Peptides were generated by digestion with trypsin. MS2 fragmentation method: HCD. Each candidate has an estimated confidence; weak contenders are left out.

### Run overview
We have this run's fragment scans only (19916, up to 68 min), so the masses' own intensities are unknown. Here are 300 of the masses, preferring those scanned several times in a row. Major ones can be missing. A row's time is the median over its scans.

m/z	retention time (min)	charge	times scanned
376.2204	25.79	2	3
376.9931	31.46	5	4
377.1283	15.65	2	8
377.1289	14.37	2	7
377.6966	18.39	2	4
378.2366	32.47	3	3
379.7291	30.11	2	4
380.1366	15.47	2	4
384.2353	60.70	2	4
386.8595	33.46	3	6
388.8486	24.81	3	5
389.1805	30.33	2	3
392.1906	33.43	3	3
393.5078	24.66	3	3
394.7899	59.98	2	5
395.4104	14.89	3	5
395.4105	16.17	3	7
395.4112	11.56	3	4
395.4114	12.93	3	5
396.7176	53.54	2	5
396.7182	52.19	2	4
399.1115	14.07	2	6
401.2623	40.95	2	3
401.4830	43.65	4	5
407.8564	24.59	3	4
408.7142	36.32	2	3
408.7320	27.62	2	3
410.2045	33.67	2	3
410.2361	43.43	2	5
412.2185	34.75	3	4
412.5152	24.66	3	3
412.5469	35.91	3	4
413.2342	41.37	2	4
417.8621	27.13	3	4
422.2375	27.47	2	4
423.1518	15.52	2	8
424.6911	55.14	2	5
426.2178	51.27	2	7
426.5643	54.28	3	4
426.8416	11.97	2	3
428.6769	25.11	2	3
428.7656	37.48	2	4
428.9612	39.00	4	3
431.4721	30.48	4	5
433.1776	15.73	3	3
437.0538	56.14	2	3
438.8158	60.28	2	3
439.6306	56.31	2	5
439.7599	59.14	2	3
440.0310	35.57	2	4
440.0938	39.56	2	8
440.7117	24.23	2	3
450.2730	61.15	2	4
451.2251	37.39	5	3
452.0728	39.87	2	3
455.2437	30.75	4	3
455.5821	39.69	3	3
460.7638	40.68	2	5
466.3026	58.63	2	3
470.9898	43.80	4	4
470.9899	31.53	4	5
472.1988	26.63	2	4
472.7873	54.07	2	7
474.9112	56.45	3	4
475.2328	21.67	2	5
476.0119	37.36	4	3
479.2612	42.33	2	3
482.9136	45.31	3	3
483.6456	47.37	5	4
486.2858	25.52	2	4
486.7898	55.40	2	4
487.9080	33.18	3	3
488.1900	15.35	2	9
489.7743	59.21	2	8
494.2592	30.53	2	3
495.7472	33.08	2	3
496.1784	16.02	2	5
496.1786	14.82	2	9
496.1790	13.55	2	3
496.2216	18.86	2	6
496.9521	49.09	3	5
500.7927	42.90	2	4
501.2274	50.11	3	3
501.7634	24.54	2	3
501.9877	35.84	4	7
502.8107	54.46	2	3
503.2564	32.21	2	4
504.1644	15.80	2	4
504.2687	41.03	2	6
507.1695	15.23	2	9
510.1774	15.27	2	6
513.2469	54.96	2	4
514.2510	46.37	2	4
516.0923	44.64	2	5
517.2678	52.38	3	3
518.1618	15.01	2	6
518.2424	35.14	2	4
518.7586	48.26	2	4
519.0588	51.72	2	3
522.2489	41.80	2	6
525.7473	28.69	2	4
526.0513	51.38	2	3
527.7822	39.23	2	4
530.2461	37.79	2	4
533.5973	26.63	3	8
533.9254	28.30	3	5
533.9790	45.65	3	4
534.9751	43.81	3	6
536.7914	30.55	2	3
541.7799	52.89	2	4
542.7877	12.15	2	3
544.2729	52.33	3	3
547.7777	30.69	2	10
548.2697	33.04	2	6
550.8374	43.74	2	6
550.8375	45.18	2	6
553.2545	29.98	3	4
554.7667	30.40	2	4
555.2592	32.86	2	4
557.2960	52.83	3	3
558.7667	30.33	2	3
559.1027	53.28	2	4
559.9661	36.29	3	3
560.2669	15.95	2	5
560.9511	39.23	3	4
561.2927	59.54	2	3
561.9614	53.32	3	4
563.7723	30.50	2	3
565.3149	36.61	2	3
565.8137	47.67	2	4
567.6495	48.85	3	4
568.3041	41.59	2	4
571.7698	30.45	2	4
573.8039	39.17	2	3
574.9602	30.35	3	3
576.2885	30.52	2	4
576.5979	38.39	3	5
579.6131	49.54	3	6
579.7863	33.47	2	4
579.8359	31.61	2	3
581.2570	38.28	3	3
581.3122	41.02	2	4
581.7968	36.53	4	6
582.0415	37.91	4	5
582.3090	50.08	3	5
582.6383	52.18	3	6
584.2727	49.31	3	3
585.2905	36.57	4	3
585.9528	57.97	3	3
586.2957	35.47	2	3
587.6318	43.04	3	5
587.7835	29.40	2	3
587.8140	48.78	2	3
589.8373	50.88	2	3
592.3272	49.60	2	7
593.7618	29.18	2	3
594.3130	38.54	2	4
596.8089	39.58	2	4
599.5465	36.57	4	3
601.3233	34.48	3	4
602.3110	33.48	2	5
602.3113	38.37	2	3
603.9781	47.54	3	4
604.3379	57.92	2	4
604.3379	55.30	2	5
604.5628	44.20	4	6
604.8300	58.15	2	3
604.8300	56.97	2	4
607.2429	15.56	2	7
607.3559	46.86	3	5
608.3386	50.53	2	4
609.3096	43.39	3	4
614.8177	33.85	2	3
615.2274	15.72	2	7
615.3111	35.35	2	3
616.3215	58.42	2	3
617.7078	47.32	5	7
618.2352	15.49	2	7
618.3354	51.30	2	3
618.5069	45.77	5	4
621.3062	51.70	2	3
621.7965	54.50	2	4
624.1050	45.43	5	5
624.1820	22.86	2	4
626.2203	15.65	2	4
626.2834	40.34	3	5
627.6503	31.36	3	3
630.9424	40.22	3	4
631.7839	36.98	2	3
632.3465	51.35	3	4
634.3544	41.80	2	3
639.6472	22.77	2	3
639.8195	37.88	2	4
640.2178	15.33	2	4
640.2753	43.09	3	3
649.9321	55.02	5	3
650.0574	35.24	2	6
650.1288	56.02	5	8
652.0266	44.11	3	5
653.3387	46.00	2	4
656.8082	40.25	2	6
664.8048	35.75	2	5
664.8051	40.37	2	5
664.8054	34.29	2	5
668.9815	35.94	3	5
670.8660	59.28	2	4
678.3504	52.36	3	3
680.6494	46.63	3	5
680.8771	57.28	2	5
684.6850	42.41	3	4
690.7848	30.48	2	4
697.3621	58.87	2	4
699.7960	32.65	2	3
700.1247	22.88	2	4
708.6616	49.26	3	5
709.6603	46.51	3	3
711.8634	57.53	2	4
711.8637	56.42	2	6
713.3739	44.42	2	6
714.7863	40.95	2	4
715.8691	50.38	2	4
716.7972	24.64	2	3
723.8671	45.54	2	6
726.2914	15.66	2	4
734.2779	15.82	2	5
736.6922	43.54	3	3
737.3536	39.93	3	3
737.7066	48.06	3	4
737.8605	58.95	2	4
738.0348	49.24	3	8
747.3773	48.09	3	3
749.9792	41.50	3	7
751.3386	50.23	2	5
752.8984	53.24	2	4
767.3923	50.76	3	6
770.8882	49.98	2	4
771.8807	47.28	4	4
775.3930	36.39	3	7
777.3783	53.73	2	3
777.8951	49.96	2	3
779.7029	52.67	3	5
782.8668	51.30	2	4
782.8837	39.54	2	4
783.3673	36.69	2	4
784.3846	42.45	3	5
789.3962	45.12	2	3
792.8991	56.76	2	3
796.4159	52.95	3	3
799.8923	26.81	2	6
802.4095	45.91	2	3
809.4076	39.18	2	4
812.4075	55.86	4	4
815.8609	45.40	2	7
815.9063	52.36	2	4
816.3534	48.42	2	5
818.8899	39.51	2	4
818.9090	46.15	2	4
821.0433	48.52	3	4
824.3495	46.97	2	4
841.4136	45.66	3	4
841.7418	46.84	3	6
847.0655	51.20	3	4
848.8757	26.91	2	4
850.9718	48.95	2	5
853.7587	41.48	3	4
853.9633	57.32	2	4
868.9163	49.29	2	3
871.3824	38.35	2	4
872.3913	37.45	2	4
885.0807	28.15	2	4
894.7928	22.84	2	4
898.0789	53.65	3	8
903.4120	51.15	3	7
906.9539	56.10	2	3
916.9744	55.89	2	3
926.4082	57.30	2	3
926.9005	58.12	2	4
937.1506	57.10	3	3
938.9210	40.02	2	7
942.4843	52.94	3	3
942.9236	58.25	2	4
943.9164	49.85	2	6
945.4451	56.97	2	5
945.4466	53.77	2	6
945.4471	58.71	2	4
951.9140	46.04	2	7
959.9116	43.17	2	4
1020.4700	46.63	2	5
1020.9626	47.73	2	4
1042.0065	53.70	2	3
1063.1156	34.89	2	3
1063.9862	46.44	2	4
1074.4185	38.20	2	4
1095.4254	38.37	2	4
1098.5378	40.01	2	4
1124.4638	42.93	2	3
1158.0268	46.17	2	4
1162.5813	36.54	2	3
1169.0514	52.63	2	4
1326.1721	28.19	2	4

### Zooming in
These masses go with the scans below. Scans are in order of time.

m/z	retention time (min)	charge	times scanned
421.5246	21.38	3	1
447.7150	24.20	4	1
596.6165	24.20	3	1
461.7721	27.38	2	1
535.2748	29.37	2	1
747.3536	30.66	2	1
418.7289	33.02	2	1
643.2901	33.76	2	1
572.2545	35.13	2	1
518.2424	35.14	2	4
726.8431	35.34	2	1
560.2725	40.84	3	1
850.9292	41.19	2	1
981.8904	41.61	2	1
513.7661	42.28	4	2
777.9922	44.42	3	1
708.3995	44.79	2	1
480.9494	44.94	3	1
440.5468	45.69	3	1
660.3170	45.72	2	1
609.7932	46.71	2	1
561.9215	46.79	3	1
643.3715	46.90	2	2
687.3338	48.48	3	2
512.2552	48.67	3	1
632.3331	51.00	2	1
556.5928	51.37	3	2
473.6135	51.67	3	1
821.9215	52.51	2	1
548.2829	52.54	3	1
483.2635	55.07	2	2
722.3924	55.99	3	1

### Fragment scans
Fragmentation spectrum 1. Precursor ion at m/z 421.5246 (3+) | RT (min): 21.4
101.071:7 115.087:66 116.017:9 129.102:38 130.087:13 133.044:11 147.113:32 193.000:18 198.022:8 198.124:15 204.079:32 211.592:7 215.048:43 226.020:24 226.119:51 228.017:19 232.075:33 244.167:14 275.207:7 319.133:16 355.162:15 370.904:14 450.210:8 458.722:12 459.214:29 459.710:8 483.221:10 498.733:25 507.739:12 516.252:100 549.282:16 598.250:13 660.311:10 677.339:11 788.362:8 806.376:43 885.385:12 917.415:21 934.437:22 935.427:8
Match: AC[+57.0215]PQEQC[+57.0215]NKK - 0.99
Explained peaks:
101.071 7 imm(Q)
115.087 66 none
116.017 9 none
129.102 38 y1-H2O+
130.087 13 y1-NH3+
133.044 11 imm(C(cam))
147.113 32 y1+
193.000 18 none
198.022 8 none
198.124 15 PQ-CO internal
204.079 32 a2+
211.592 7 none
215.048 43 none
226.020 24 none
226.119 51 PQ internal
228.017 19 none
232.075 33 b2+
244.167 14 none
275.207 7 y2+
319.133 16 none
355.162 15 PQE internal
370.904 14 none
450.210 8 none
458.722 12 y7-H2O++
459.214 29 y7-NH3++
459.710 8 none
483.221 10 PQEQ internal
498.733 25 none
507.739 12 y8-NH3++
516.252 100 y8++
549.282 16 y4+
598.250 13 none
660.311 10 y5-NH3+
677.339 11 y5+
788.362 8 y6-H2O+
806.376 43 y6+
885.385 12 none
917.415 21 y7-NH3+
934.437 22 y7+
935.427 8 none

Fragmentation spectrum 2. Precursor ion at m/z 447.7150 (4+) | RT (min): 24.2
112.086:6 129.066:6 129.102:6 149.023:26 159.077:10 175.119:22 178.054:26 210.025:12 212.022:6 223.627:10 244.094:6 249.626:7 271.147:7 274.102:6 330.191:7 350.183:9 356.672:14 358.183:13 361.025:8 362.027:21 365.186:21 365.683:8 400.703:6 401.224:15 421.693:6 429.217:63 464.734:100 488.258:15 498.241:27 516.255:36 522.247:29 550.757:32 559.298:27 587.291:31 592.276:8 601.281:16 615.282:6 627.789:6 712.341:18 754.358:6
Match: RGGSASATGDAGAPADRDR - 0.99
Explained peaks:
112.086 6 imm(R-NH3)
129.066 6 AG internal
129.102 6 none
149.023 26 none
159.077 10 SA internal
175.119 22 y1+
178.054 26 none
210.025 12 none
212.022 6 none
223.627 10 y3++
244.094 6 GDA internal
249.626 7 b6-H2O++
271.147 7 none
274.102 6 TGD internal
330.191 7 a4+
350.183 9 none
356.672 14 y6-NH3++
358.183 13 b4+
361.025 8 none
362.027 21 none
365.186 21 y6++
365.683 8 none
400.703 6 y7++
401.224 15 a5+
421.693 6 b10-H2O++
429.217 63 b5+
464.734 100 y9++
488.258 15 a6+
498.241 27 b6-H2O+
516.255 36 b6+
522.247 29 y10++
550.757 32 y11++
559.298 27 a7+
587.291 31 b7+
592.276 8 y12-H2O++
601.281 16 y12++
615.282 6 y5-NH3+
627.789 6 y13-H2O++
712.341 18 y6-NH3+
754.358 6 none

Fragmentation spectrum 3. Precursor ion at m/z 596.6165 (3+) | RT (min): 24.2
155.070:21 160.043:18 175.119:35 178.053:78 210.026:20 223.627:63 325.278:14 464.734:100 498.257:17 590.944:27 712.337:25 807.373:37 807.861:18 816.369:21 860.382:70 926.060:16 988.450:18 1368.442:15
Same neutral mass as scan 2, at another charge and at about the same time. Recurring here: scan 2's y1+, y3++ and y9++.
Match: RGGSASATGDAGAPADRDR - 0.90
Explained peaks:
155.070 21 none
160.043 18 none
175.119 35 y1+
178.053 78 none
210.026 20 none
223.627 63 y3++
325.278 14 none
464.734 100 y9++
498.257 17 none
590.944 27 precursor-NH3+++
712.337 25 y6-NH3+
807.373 37 b18++
807.861 18 y18-NH3++
816.369 21 y18++
860.382 70 b10+
926.060 16 none
988.450 18 b12+
1368.442 15 none

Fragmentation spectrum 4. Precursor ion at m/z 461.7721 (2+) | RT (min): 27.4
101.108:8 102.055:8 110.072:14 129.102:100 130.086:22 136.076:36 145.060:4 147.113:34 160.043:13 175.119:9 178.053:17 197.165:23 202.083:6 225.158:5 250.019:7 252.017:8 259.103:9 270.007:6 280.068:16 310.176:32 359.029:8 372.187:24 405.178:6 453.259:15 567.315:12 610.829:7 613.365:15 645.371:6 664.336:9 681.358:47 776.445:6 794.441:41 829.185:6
Match: KINSGLYK - 0.99
Explained peaks:
101.108 8 a1+
102.055 8 none
110.072 14 none
129.102 100 y1-H2O+
130.086 22 y1-NH3+
136.076 36 imm(Y)
145.060 4 SG internal
147.113 34 y1+
160.043 13 none
175.119 9 none
178.053 17 none
197.165 23 none
202.083 6 NS internal
225.158 5 b2-NH3+
250.019 7 none
252.017 8 none
259.103 9 NSG internal
270.007 6 none
280.068 16 none
310.176 32 y2+
359.029 8 none
372.187 24 INSG internal
405.178 6 none
453.259 15 precursor-NH3++
567.315 12 y5+
610.829 7 none
613.365 15 b6+
645.371 6 none
664.336 9 y6-NH3+
681.358 47 y6+
776.445 6 none
794.441 41 y7+
829.185 6 none

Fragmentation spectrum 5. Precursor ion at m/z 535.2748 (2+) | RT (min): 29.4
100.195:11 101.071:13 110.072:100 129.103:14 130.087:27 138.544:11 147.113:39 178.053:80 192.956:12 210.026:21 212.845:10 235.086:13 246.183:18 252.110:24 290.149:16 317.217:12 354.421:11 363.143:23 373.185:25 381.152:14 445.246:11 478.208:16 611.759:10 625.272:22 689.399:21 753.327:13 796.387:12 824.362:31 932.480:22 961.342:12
Match: HNEPFQAVK - 0.99
Explained peaks:
100.195 11 none
101.071 13 imm(Q)
110.072 100 imm(H)
129.103 14 y1-H2O+
130.087 27 y1-NH3+
138.544 11 none
147.113 39 y1+
178.053 80 none
192.956 12 none
210.026 21 none
212.845 10 none
235.086 13 b2-NH3+
246.183 18 y2+
252.110 24 b2+
290.149 16 none
317.217 12 y3+
354.421 11 none
363.143 23 b3-H2O+
373.185 25 PFQ internal
381.152 14 b3+
445.246 11 none
478.208 16 b4+
611.759 10 none
625.272 22 b5+
689.399 21 y6+
753.327 13 b6+
796.387 12 none
824.362 31 b7+
932.480 22 y8+
961.342 12 none

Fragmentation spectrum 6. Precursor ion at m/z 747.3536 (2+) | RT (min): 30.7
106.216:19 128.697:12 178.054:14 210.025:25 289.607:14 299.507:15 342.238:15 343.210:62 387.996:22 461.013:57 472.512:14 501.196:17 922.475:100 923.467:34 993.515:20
Match: DADQAAPAQPADPAR - 0.60
Explained peaks:
106.216 19 none
128.697 12 none
178.054 14 none
210.025 25 none
289.607 14 none
299.507 15 none
342.238 15 none
343.210 62 y3+
387.996 22 none
461.013 57 none
472.512 14 none
501.196 17 b5+
922.475 100 y9+
923.467 34 none
993.515 20 y10+

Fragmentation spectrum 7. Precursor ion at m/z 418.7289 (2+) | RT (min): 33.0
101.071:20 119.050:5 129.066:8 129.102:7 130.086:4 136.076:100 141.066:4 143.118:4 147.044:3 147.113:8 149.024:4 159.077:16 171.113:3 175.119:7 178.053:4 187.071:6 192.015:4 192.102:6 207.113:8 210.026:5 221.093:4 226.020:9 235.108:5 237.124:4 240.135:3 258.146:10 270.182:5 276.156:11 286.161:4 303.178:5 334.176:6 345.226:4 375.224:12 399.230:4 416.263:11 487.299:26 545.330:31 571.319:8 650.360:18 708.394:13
Match: GAYGIVEK - 0.98
Explained peaks:
101.071 20 a2+
119.050 5 none
129.066 8 b2+
129.102 7 y1-H2O+
130.086 4 y1-NH3+
136.076 100 imm(Y)
141.066 4 none
143.118 4 GI-CO internal
147.044 3 none
147.113 8 y1+
149.024 4 none
159.077 16 none
171.113 3 GI internal
175.119 7 none
178.053 4 none
187.071 6 none
192.015 4 none
192.102 6 none
207.113 8 AY-CO internal
210.026 5 none
221.093 4 YG internal
226.020 9 none
235.108 5 AY internal
237.124 4 none
240.135 3 none
258.146 10 y2-H2O+
270.182 5 GIV internal
276.156 11 y2+
286.161 4 none
303.178 5 none
334.176 6 YGI internal
345.226 4 none
375.224 12 y3+
399.230 4 none
416.263 11 none
487.299 26 none
545.330 31 y5+
571.319 8 none
650.360 18 none
708.394 13 y6+

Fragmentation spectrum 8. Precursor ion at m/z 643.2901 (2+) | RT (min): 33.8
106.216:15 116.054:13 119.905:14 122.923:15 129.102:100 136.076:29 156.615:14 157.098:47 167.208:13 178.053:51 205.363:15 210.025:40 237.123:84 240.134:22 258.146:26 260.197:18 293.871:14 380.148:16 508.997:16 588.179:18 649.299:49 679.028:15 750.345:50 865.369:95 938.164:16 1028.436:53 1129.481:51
Match: GVTYDTGGC[+57.0215]DIK - 0.99
Explained peaks:
106.216 15 none
116.054 13 none
119.905 14 none
122.923 15 none
129.102 100 a2+
136.076 29 imm(Y)
156.615 14 none
157.098 47 b2+
167.208 13 none
178.053 51 none
205.363 15 none
210.025 40 none
237.123 84 none
240.134 22 b3-H2O+
258.146 26 b3+
260.197 18 y2+
293.871 14 none
380.148 16 TYD internal
508.997 16 none
588.179 18 none
649.299 49 y6+
679.028 15 none
750.345 50 y7+
865.369 95 y8+
938.164 16 none
1028.436 53 y9+
1129.481 51 y10+

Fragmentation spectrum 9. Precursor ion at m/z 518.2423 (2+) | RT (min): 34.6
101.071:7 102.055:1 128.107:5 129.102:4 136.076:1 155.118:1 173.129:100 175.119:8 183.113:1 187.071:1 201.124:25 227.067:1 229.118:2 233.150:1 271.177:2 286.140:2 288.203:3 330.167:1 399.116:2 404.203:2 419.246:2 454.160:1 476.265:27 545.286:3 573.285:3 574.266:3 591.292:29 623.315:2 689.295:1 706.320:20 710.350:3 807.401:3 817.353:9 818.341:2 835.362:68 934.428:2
Match: TVEDDDTLK - 0.90
Explained peaks:
101.071 7 none
102.055 1 imm(E)
128.107 5 none
129.102 4 y1-H2O+
136.076 1 none
155.118 1 none
173.129 100 a2+
175.119 8 none
183.113 1 b2-H2O+
187.071 1 none
201.124 25 b2+
227.067 1 none
229.118 2 VE internal
233.150 1 none
271.177 2 none
286.140 2 none
288.203 3 none
330.167 1 b3+
399.116 2 none
404.203 2 none
419.246 2 none
454.160 1 none
476.265 27 y4+
545.286 3 none
573.285 3 y5-H2O+
574.266 3 y5-NH3+
591.292 29 y5+
623.315 2 none
689.295 1 y6-NH3+
706.320 20 y6+
710.350 3 none
807.401 3 none
817.353 9 y7-H2O+
818.341 2 y7-NH3+
835.362 68 y7+
934.428 2 y8+

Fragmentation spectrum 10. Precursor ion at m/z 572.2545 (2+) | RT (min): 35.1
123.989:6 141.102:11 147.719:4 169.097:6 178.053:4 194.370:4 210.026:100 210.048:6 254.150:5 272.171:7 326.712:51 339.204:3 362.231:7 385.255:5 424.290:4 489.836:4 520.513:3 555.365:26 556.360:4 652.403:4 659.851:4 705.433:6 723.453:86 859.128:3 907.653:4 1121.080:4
Match: no confident match

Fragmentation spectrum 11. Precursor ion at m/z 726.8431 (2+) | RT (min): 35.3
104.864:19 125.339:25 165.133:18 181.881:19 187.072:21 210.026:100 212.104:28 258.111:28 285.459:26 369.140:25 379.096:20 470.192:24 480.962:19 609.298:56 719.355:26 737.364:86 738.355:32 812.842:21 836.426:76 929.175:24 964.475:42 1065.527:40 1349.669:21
Match: EGAETQVQSAEFR with an M+1 precursor - 0.99
Explained peaks:
104.864 19 none
125.339 25 none
165.133 18 none
181.881 19 none
187.072 21 b2+
210.026 100 none
212.104 28 none
258.111 28 b3+
285.459 26 none
369.140 25 b4-H2O+
379.096 20 none
470.192 24 b5-H2O+
480.962 19 none
609.298 56 y5+
719.355 26 y6-H2O+
737.364 86 y6+
738.355 32 none
812.842 21 none
836.426 76 y7+
929.175 24 none
964.475 42 y8+
1065.527 40 y9+
1349.669 21 none

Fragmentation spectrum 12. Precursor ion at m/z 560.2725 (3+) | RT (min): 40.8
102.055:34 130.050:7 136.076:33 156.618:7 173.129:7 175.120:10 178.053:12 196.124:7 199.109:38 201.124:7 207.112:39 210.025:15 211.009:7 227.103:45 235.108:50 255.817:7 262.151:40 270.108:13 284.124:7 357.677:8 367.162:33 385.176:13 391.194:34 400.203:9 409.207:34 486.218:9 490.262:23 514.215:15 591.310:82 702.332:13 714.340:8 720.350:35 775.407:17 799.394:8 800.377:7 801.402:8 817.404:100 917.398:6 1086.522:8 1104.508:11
Match: YALPEGTEPETVESR with an M+1 precursor - 0.99
Explained peaks:
102.055 34 imm(E)
130.050 7 none
136.076 33 imm(Y)
156.618 7 none
173.129 7 TV-CO internal
175.120 10 y1+
178.053 12 none
196.124 7 none
199.109 38 PE-CO internal
201.124 7 TV internal
207.112 39 a2+
210.025 15 none
211.009 7 none
227.103 45 PE internal
235.108 50 b2+
255.817 7 none
262.151 40 y2+
270.108 13 none
284.124 7 PEG internal
357.677 8 none
367.162 33 none
385.176 13 none
391.194 34 y3+
400.203 9 y7-H2O++
409.207 34 y7++
486.218 9 none
490.262 23 y4+
514.215 15 PEGTE internal
591.310 82 y5+
702.332 13 none
714.340 8 b7-H2O+
720.350 35 y6+
775.407 17 none
799.394 8 y7-H2O+
800.377 7 y7-NH3+
801.402 8 none
817.404 100 y7+
917.398 6 none
1086.522 8 none
1104.508 11 y10+

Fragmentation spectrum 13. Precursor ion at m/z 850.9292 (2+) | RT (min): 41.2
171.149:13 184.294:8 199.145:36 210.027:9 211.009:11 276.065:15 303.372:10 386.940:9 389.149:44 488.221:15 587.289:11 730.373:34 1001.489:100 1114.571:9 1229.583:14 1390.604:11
Match: VVIC[+57.0215]DLPSSPGQETAK - 0.90
Explained peaks:
171.149 13 a2+
184.294 8 none
199.145 36 b2+
210.027 9 none
211.009 11 none
276.065 15 C[+57.0215]D internal
303.372 10 none
386.940 9 none
389.149 44 IC[+57.0215]D internal
488.221 15 none
587.289 11 b5+
730.373 34 y7+
1001.489 100 y10+
1114.571 9 y11+
1229.583 14 y12+
1390.604 11 none

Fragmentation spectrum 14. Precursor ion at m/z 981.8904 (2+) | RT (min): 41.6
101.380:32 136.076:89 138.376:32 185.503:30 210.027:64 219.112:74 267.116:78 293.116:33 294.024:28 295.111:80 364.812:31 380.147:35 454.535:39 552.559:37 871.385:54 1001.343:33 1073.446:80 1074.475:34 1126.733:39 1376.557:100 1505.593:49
Match: YMYESSESDTYMETAR - 0.90
Explained peaks:
101.380 32 none
136.076 89 imm(Y)
138.376 32 none
185.503 30 none
210.027 64 none
219.112 74 none
267.116 78 a2+
293.116 33 none
294.024 28 none
295.111 80 b2+
364.812 31 none
380.147 35 none
454.535 39 none
552.559 37 none
871.385 54 y7+
1001.343 33 none
1073.446 80 y9+
1074.475 34 none
1126.733 39 none
1376.557 100 y12+
1505.593 49 y13+

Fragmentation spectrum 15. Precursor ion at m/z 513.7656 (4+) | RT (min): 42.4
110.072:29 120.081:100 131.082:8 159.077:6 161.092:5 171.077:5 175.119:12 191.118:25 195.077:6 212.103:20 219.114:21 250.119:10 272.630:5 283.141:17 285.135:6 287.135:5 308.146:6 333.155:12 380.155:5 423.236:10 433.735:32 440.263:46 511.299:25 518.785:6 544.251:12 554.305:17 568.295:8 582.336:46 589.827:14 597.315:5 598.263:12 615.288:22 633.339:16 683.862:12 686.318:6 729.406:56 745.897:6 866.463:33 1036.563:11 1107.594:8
Match: FANPNAATSAAGIHFAAPPAR - 0.99
Explained peaks:
110.072 29 imm(H)
120.081 100 imm(F)
131.082 8 SA-CO internal
159.077 6 SA internal
161.092 5 none
171.077 5 none
175.119 12 y1+
191.118 25 a2+
195.077 6 none
212.103 20 NP internal
219.114 21 b2+
250.119 10 none
272.630 5 none
283.141 17 ANP internal
285.135 6 HF internal
287.135 5 SAAG internal
308.146 6 none
333.155 12 b3+
380.155 5 none
423.236 10 y4-NH3+
433.735 32 y8++
440.263 46 y4+
511.299 25 y5+
518.785 6 y10++
544.251 12 b5+
554.305 17 y11++
568.295 8 none
582.336 46 y6+
589.827 14 y12++
597.315 5 none
598.263 12 b6-NH3+
615.288 22 b6+
633.339 16 y13++
683.862 12 y14++
686.318 6 b7+
729.406 56 y7+
745.897 6 y16-H2O++
866.463 33 y8+
1036.563 11 y10+
1107.594 8 y11+

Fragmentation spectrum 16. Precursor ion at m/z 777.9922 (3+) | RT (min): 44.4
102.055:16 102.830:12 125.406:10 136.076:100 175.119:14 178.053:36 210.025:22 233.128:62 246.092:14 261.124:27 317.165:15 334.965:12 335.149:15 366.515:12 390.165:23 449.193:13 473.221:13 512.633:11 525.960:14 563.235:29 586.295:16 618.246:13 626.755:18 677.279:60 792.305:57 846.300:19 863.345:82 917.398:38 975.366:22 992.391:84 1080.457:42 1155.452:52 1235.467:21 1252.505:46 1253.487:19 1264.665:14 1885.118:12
Match: MGGVQLESDYPYEADNNNC[+57.0215]R - 0.99
Explained peaks:
102.055 16 imm(E)
102.830 12 none
125.406 10 none
136.076 100 imm(Y)
175.119 14 y1+
178.053 36 none
210.025 22 none
233.128 62 YP-CO internal
246.092 14 b3+
261.124 27 YP internal
317.165 15 none
334.965 12 none
335.149 15 y2+
366.515 12 none
390.165 23 PYE internal
449.193 13 y3+
473.221 13 b5+
512.633 11 none
525.960 14 none
563.235 29 y4+
586.295 16 b6+
618.246 13 y10-NH3++
626.755 18 y10++
677.279 60 y5+
792.305 57 y6+
846.300 19 none
863.345 82 y7+
917.398 38 b9+
975.366 22 y8-NH3+
992.391 84 y8+
1080.457 42 b10+
1155.452 52 y9+
1235.467 21 y10-NH3+
1252.505 46 y10+
1253.487 19 none
1264.665 14 none
1885.118 12 none

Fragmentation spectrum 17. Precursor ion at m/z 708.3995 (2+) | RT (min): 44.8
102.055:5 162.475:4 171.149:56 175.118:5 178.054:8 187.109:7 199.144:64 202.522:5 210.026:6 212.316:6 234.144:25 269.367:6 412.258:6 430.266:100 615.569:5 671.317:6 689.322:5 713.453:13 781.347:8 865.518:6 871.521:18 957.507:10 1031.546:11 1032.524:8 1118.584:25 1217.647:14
Match: VVVSC[+57.0215]GTGLIPVSK - 0.99
Explained peaks:
102.055 5 none
162.475 4 none
171.149 56 a2+
175.118 5 none
178.054 8 none
187.109 7 VS internal
199.144 64 b2+
202.522 5 none
210.026 6 none
212.316 6 none
234.144 25 y2+
269.367 6 none
412.258 6 y4-H2O+
430.266 100 y4+
615.569 5 none
671.317 6 none
689.322 5 none
713.453 13 y7+
781.347 8 none
865.518 6 none
871.521 18 y9+
957.507 10 none
1031.546 11 y10+
1032.524 8 none
1118.584 25 y11+
1217.647 14 y12+

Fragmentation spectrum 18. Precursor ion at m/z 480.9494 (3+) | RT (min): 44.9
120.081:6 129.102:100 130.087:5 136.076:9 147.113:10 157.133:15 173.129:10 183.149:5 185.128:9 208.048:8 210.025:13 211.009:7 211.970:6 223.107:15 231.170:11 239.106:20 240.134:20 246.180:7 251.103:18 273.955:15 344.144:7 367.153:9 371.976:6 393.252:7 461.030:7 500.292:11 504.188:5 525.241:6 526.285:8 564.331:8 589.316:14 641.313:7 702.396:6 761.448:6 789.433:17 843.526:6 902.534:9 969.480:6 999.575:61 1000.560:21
Match: IAEKPLSIDDIVK - 0.99
Explained peaks:
120.081 6 none
129.102 100 y1-H2O+
130.087 5 y1-NH3+
136.076 9 none
147.113 10 y1+
157.133 15 a2+
173.129 10 none
183.149 5 none
185.128 9 b2+
208.048 8 none
210.025 13 none
211.009 7 none
211.970 6 none
223.107 15 none
231.170 11 none
239.106 20 none
240.134 20 none
246.180 7 y2+
251.103 18 none
273.955 15 none
344.144 7 IDD internal
367.153 9 none
371.976 6 none
393.252 7 none
461.030 7 none
500.292 11 y9++
504.188 5 none
525.241 6 none
526.285 8 PLSID internal
564.331 8 y10++
589.316 14 y5+
641.313 7 PLSIDD internal
702.396 6 y6+
761.448 6 none
789.433 17 y7+
843.526 6 none
902.534 9 y8+
969.480 6 none
999.575 61 y9+
1000.560 21 none

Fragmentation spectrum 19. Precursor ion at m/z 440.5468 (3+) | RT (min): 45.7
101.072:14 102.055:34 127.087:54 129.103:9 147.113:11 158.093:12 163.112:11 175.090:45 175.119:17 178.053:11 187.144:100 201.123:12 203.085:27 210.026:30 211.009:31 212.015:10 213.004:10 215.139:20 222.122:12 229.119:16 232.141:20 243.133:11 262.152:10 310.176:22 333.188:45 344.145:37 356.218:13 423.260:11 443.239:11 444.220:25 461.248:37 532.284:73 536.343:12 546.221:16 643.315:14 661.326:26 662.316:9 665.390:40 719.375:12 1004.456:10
Match: AMLDDLEAQTGR - 0.99
Explained peaks:
101.072 14 imm(Q)
102.055 34 imm(E)
127.087 54 none
129.103 9 none
147.113 11 none
158.093 12 y1-NH3+
163.112 11 none
175.090 45 a2+
175.119 17 y1+
178.053 11 none
187.144 100 none
201.123 12 LD-CO internal
203.085 27 b2+
210.026 30 none
211.009 31 none
212.015 10 none
213.004 10 none
215.139 20 LE-CO internal
222.122 12 y4-H2O++
229.119 16 LD internal
232.141 20 y2+
243.133 11 LE internal
262.152 10 none
310.176 22 none
333.188 45 y3+
344.145 37 LDD internal
356.218 13 none
423.260 11 none
443.239 11 y4-H2O+
444.220 25 y4-NH3+
461.248 37 y4+
532.284 73 y5+
536.343 12 none
546.221 16 b5+
643.315 14 y6-H2O+
661.326 26 y6+
662.316 9 none
665.390 40 none
719.375 12 none
1004.456 10 y9+

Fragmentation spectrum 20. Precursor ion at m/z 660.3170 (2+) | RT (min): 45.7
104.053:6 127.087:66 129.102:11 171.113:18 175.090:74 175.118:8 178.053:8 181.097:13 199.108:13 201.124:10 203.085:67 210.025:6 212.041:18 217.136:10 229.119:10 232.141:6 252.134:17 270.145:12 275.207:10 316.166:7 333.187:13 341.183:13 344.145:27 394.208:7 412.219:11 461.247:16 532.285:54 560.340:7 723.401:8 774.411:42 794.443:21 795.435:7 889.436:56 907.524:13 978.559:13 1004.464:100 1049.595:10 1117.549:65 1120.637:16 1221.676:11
Same neutral mass as scan 19, in a different charge state and at about the same time. Shared peaks include that scan's b2+, y1+, y2+, y3+, y4+, y5+ and y9+.
Match: AMLDDLEAQTGR - 0.99
Explained peaks:
104.053 6 imm(M)
127.087 66 none
129.102 11 none
171.113 18 none
175.090 74 a2+
175.118 8 y1+
178.053 8 none
181.097 13 none
199.108 13 none
201.124 10 LD-CO internal
203.085 67 b2+
210.025 6 none
212.041 18 none
217.136 10 none
229.119 10 LD internal
232.141 6 y2+
252.134 17 none
270.145 12 none
275.207 10 none
316.166 7 b3+
333.187 13 y3+
341.183 13 none
344.145 27 LDD internal
394.208 7 none
412.219 11 none
461.247 16 y4+
532.285 54 y5+
560.340 7 none
723.401 8 none
774.411 42 y7+
794.443 21 none
795.435 7 none
889.436 56 y8+
907.524 13 none
978.559 13 none
1004.464 100 y9+
1049.595 10 none
1117.549 65 y10+
1120.637 16 none
1221.676 11 none

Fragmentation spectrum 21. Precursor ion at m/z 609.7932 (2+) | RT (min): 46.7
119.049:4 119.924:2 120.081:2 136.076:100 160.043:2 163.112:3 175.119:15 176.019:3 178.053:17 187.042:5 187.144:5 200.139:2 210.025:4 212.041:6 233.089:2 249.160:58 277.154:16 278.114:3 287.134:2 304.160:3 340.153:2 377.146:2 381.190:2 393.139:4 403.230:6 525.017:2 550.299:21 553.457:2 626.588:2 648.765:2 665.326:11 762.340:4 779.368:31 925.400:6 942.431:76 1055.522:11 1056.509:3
Match: YLYNDFVER - 0.99
Explained peaks:
119.049 4 none
119.924 2 none
120.081 2 imm(F)
136.076 100 imm(Y)
160.043 2 none
163.112 3 none
175.119 15 y1+
176.019 3 none
178.053 17 none
187.042 5 none
187.144 5 none
200.139 2 none
210.025 4 none
212.041 6 none
233.089 2 none
249.160 58 a2+
277.154 16 b2+
278.114 3 YN internal
287.134 2 y2-NH3+
304.160 3 y2+
340.153 2 none
377.146 2 NDF internal
381.190 2 none
393.139 4 YND internal
403.230 6 y3+
525.017 2 none
550.299 21 y4+
553.457 2 none
626.588 2 none
648.765 2 none
665.326 11 y5+
762.340 4 y6-NH3+
779.368 31 y6+
925.400 6 y7-NH3+
942.431 76 y7+
1055.522 11 y8+
1056.509 3 none

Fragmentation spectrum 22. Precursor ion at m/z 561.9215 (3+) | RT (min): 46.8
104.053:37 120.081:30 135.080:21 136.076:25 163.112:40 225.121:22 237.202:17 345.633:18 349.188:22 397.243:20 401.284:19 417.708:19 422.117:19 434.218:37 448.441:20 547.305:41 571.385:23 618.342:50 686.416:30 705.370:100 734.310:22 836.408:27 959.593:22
Match: LDGM[+15.9949]TADQMSALMQR - 0.85; or LDGMTADQM[+15.9949]SALMQR - 0.05
The fragments leave the site open.
Explained peaks for the leading candidate:
104.053 37 imm(M)
120.081 30 none
135.080 21 none
136.076 25 none
163.112 40 none
225.121 22 none
237.202 17 none
345.633 18 none
349.188 22 none
397.243 20 none
401.284 19 none
417.708 19 none
422.117 19 none
434.218 37 y3+
448.441 20 none
547.305 41 y4+
571.385 23 none
618.342 50 y5+
686.416 30 none
705.370 100 y6+
734.310 22 none
836.408 27 y7+
959.593 22 none

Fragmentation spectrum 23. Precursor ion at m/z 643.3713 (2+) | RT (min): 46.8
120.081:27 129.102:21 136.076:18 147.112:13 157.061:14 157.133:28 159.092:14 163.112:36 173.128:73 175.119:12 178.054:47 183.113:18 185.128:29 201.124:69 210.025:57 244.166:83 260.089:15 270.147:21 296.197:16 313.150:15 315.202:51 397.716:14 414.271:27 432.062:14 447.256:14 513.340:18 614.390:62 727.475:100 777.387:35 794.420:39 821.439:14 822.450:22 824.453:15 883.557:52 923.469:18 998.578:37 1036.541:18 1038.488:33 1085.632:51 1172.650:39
Match: LSSDGVLTVVAPK - 0.99
Explained peaks:
120.081 27 none
129.102 21 y1-H2O+
136.076 18 none
147.112 13 y1+
157.061 14 none
157.133 28 none
159.092 14 none
163.112 36 none
173.128 73 a2+
175.119 12 none
178.054 47 none
183.113 18 b2-H2O+
185.128 29 none
201.124 69 b2+
210.025 57 none
244.166 83 y2+
260.089 15 SDG internal
270.147 21 b3-H2O+
296.197 16 none
313.150 15 none
315.202 51 y3+
397.716 14 none
414.271 27 y4+
432.062 14 none
447.256 14 none
513.340 18 y5+
614.390 62 y6+
727.475 100 y7+
777.387 35 none
794.420 39 none
821.439 14 none
822.450 22 none
824.453 15 none
883.557 52 y9+
923.469 18 none
998.578 37 y10+
1036.541 18 none
1038.488 33 none
1085.632 51 y11+
1172.650 39 y12+

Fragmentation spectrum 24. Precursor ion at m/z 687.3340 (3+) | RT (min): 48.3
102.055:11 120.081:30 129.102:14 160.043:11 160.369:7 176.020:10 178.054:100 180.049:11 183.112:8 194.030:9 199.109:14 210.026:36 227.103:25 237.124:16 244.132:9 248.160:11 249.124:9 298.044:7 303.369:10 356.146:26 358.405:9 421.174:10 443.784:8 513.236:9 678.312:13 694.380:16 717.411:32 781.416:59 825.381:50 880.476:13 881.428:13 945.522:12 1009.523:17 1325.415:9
Match: GEDKTFFPEEVSSM[+15.9949]VLTK - 0.90
Explained peaks:
102.055 11 imm(E)
120.081 30 imm(F)
129.102 14 y1-H2O+
160.043 11 none
160.369 7 none
176.020 10 none
178.054 100 none
180.049 11 none
183.112 8 none
194.030 9 none
199.109 14 none
210.026 36 none
227.103 25 none
237.124 16 none
244.132 9 none
248.160 11 y2+
249.124 9 none
298.044 7 none
303.369 10 none
356.146 26 PEE internal
358.405 9 none
421.174 10 VSSM[+15.9949] internal
443.784 8 none
513.236 9 b5-H2O+
678.312 13 b6+
694.380 16 y6+
717.411 32 y7-CH4SO+
781.416 59 y7+
825.381 50 b7+
880.476 13 y8+
881.428 13 none
945.522 12 y9-CH4SO+
1009.523 17 y9+
1325.415 9 none

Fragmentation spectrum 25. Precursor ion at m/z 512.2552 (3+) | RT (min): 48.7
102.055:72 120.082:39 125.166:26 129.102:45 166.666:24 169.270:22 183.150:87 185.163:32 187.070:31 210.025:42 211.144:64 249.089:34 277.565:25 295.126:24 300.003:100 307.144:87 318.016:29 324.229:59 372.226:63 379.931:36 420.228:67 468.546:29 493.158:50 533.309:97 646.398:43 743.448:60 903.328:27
Match: M[+15.9949]TDEIGEPILLC[+57.0215]K - 0.99
Explained peaks:
102.055 72 imm(E)
120.082 39 none
125.166 26 none
129.102 45 y1-H2O+
166.666 24 none
169.270 22 none
183.150 87 none
185.163 32 none
187.070 31 none
210.025 42 none
211.144 64 none
249.089 34 b2+
277.565 25 none
295.126 24 none
300.003 100 none
307.144 87 y2+
318.016 29 none
324.229 59 PIL internal
372.226 63 y6++
379.931 36 none
420.228 67 y3+
468.546 29 none
493.158 50 b4+
533.309 97 y4+
646.398 43 y5+
743.448 60 y6+
903.328 27 none

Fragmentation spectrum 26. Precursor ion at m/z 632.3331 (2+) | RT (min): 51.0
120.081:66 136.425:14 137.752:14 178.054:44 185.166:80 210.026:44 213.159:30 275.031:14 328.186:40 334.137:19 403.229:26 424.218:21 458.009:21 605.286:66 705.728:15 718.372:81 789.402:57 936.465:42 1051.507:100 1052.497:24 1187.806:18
Match: VLDFAISDEVR - 0.99
Explained peaks:
120.081 66 imm(F)
136.425 14 none
137.752 14 none
178.054 44 none
185.166 80 a2+
210.026 44 none
213.159 30 b2+
275.031 14 none
328.186 40 b3+
334.137 19 DFA internal
403.229 26 y3+
424.218 21 none
458.009 21 none
605.286 66 y5+
705.728 15 none
718.372 81 y6+
789.402 57 y7+
936.465 42 none
1051.507 100 y9+
1052.497 24 none
1187.806 18 none

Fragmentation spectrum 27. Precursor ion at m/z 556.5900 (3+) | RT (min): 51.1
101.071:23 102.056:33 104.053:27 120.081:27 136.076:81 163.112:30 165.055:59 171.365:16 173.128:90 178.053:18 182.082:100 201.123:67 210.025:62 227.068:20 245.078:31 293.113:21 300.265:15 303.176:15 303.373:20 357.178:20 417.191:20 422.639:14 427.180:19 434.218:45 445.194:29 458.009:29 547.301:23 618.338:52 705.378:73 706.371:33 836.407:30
Compared with scan 22, the neutral mass is about 15.99 Da lighter. The peaks in common include scan 22's y3+, y4+, y5+, y6+ and y7+.
Match: LDGMTADQMSALMQR - 0.90
Explained peaks:
101.071 23 imm(Q)
102.056 33 none
104.053 27 imm(M)
120.081 27 none
136.076 81 none
163.112 30 none
165.055 59 none
171.365 16 none
173.128 90 none
178.053 18 none
182.082 100 none
201.123 67 a2+
210.025 62 none
227.068 20 none
245.078 31 none
293.113 21 none
300.265 15 none
303.176 15 y2+
303.373 20 none
357.178 20 none
417.191 20 y3-NH3+
422.639 14 none
427.180 19 none
434.218 45 y3+
445.194 29 none
458.009 29 none
547.301 23 y4+
618.338 52 y5+
705.378 73 y6+
706.371 33 none
836.407 30 y7+

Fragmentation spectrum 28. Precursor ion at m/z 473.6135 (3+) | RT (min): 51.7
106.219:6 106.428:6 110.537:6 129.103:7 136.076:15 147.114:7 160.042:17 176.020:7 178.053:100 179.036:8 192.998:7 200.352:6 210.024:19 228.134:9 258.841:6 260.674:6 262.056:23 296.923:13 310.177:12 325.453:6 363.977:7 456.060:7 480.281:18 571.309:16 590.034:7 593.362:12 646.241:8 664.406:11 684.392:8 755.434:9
Match: KIVDDLAALGLYK - 0.99
Explained peaks:
106.219 6 none
106.428 6 none
110.537 6 none
129.103 7 y1-H2O+
136.076 15 imm(Y)
147.114 7 y1+
160.042 17 none
176.020 7 none
178.053 100 none
179.036 8 none
192.998 7 none
200.352 6 none
210.024 19 none
228.134 9 none
258.841 6 none
260.674 6 none
262.056 23 none
296.923 13 none
310.177 12 y2+
325.453 6 none
363.977 7 none
456.060 7 none
480.281 18 y4+
571.309 16 b5+
590.034 7 none
593.362 12 y5+
646.241 8 none
664.406 11 y6+
684.392 8 b6+
755.434 9 b7+

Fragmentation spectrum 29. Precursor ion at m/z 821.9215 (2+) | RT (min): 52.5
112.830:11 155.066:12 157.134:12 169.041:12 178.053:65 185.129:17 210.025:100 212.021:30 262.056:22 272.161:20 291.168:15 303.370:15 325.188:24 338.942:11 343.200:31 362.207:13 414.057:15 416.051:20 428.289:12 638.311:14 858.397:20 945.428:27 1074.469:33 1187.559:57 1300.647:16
Match: IASAILESGYEFASGK - 0.99
Explained peaks:
112.830 11 none
155.066 12 none
157.134 12 a2+
169.041 12 none
178.053 65 none
185.129 17 b2+
210.025 100 none
212.021 30 none
262.056 22 none
272.161 20 b3+
291.168 15 y3+
303.370 15 none
325.188 24 b4-H2O+
338.942 11 none
343.200 31 b4+
362.207 13 y4+
414.057 15 none
416.051 20 none
428.289 12 none
638.311 14 y6+
858.397 20 y8+
945.428 27 y9+
1074.469 33 y10+
1187.559 57 y11+
1300.647 16 y12+

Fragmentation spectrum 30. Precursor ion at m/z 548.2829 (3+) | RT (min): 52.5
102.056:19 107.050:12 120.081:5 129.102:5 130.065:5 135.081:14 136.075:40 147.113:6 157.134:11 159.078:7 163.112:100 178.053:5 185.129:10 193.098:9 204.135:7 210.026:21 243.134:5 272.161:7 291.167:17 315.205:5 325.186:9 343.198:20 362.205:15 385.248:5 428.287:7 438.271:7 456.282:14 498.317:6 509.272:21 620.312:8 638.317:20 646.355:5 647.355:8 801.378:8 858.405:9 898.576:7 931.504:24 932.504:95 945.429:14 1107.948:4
Same neutral mass as scan 29, at another charge and at about the same time. Shared peaks include scan 29's b2+, b3+, b4+, y3+, y4+, y6+, y8+ and y9+.
Match: IASAILESGYEFASGK - 0.99
Explained peaks:
102.056 19 imm(E)
107.050 12 none
120.081 5 imm(F)
129.102 5 y1-H2O+
130.065 5 none
135.081 14 none
136.075 40 imm(Y)
147.113 6 y1+
157.134 11 a2+
159.078 7 AS internal
163.112 100 none
178.053 5 none
185.129 10 b2+
193.098 9 none
204.135 7 y2+
210.026 21 none
243.134 5 LE internal
272.161 7 b3+
291.167 17 y3+
315.205 5 a4+
325.186 9 b4-H2O+
343.198 20 b4+
362.205 15 y4+
385.248 5 SAIL internal
428.287 7 a5+
438.271 7 b5-H2O+
456.282 14 b5+
498.317 6 none
509.272 21 y5+
620.312 8 none
638.317 20 y6+
646.355 5 none
647.355 8 none
801.378 8 y7+
858.405 9 y8+
898.576 7 none
931.504 24 none
932.504 95 none
945.429 14 y9+
1107.948 4 none

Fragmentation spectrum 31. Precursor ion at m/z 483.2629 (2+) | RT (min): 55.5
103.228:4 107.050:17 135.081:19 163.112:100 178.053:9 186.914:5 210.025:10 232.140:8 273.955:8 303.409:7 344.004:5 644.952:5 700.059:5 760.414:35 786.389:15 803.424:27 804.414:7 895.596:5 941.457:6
Match: unassigned

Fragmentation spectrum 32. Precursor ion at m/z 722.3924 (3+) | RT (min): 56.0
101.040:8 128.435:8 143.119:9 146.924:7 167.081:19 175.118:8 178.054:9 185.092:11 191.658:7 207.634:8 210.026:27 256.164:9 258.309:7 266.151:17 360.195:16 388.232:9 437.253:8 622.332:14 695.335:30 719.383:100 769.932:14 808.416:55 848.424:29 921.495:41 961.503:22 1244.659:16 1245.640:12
Match: TVHVEEIIPSVIEPSFGVGR - 0.99
Explained peaks:
101.040 8 none
128.435 8 none
143.119 9 none
146.924 7 none
167.081 19 PS-H2O internal
175.118 8 y1+
178.054 9 none
185.092 11 PS internal
191.658 7 none
207.634 8 none
210.026 27 none
256.164 9 none
258.309 7 none
266.151 17 none
360.195 16 y7++
388.232 9 y4+
437.253 8 b4+
622.332 14 y6+
695.335 30 b6+
719.383 100 y7+
769.932 14 none
808.416 55 b7+
848.424 29 y8+
921.495 41 b8+
961.503 22 y9+
1244.659 16 y12+
1245.640 12 none

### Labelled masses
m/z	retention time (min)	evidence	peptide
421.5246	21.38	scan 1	AC[+57.0215]PQEQC[+57.0215]NKK
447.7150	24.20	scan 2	RGGSASATGDAGAPADRDR
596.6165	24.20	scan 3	RGGSASATGDAGAPADRDR
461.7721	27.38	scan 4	KINSGLYK
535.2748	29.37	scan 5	HNEPFQAVK
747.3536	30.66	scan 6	DADQAAPAQPADPAR (uncertain)
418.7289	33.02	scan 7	GAYGIVEK
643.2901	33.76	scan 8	GVTYDTGGC[+57.0215]DIK
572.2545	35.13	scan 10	unassigned
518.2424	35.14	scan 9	TVEDDDTLK
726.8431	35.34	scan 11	EGAETQVQSAEFR with an M+1 precursor
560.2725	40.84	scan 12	YALPEGTEPETVESR with an M+1 precursor
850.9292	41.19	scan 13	VVIC[+57.0215]DLPSSPGQETAK
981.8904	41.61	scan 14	YMYESSESDTYMETAR
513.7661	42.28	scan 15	FANPNAATSAAGIHFAAPPAR
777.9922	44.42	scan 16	MGGVQLESDYPYEADNNNC[+57.0215]R
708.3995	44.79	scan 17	VVVSC[+57.0215]GTGLIPVSK
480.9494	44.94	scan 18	IAEKPLSIDDIVK
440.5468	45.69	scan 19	AMLDDLEAQTGR
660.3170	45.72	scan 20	AMLDDLEAQTGR
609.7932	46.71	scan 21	YLYNDFVER
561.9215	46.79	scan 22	LDGM[+15.9949]TADQMSALMQR (site uncertain)
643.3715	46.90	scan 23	LSSDGVLTVVAPK
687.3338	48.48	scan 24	GEDKTFFPEEVSSM[+15.9949]VLTK
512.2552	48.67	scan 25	M[+15.9949]TDEIGEPILLC[+57.0215]K
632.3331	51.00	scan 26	VLDFAISDEVR
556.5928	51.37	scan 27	LDGMTADQMSALMQR
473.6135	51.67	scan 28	KIVDDLAALGLYK
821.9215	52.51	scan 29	IASAILESGYEFASGK
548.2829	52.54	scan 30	IASAILESGYEFASGK
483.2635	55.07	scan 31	unassigned
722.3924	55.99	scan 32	TVHVEEIIPSVIEPSFGVGR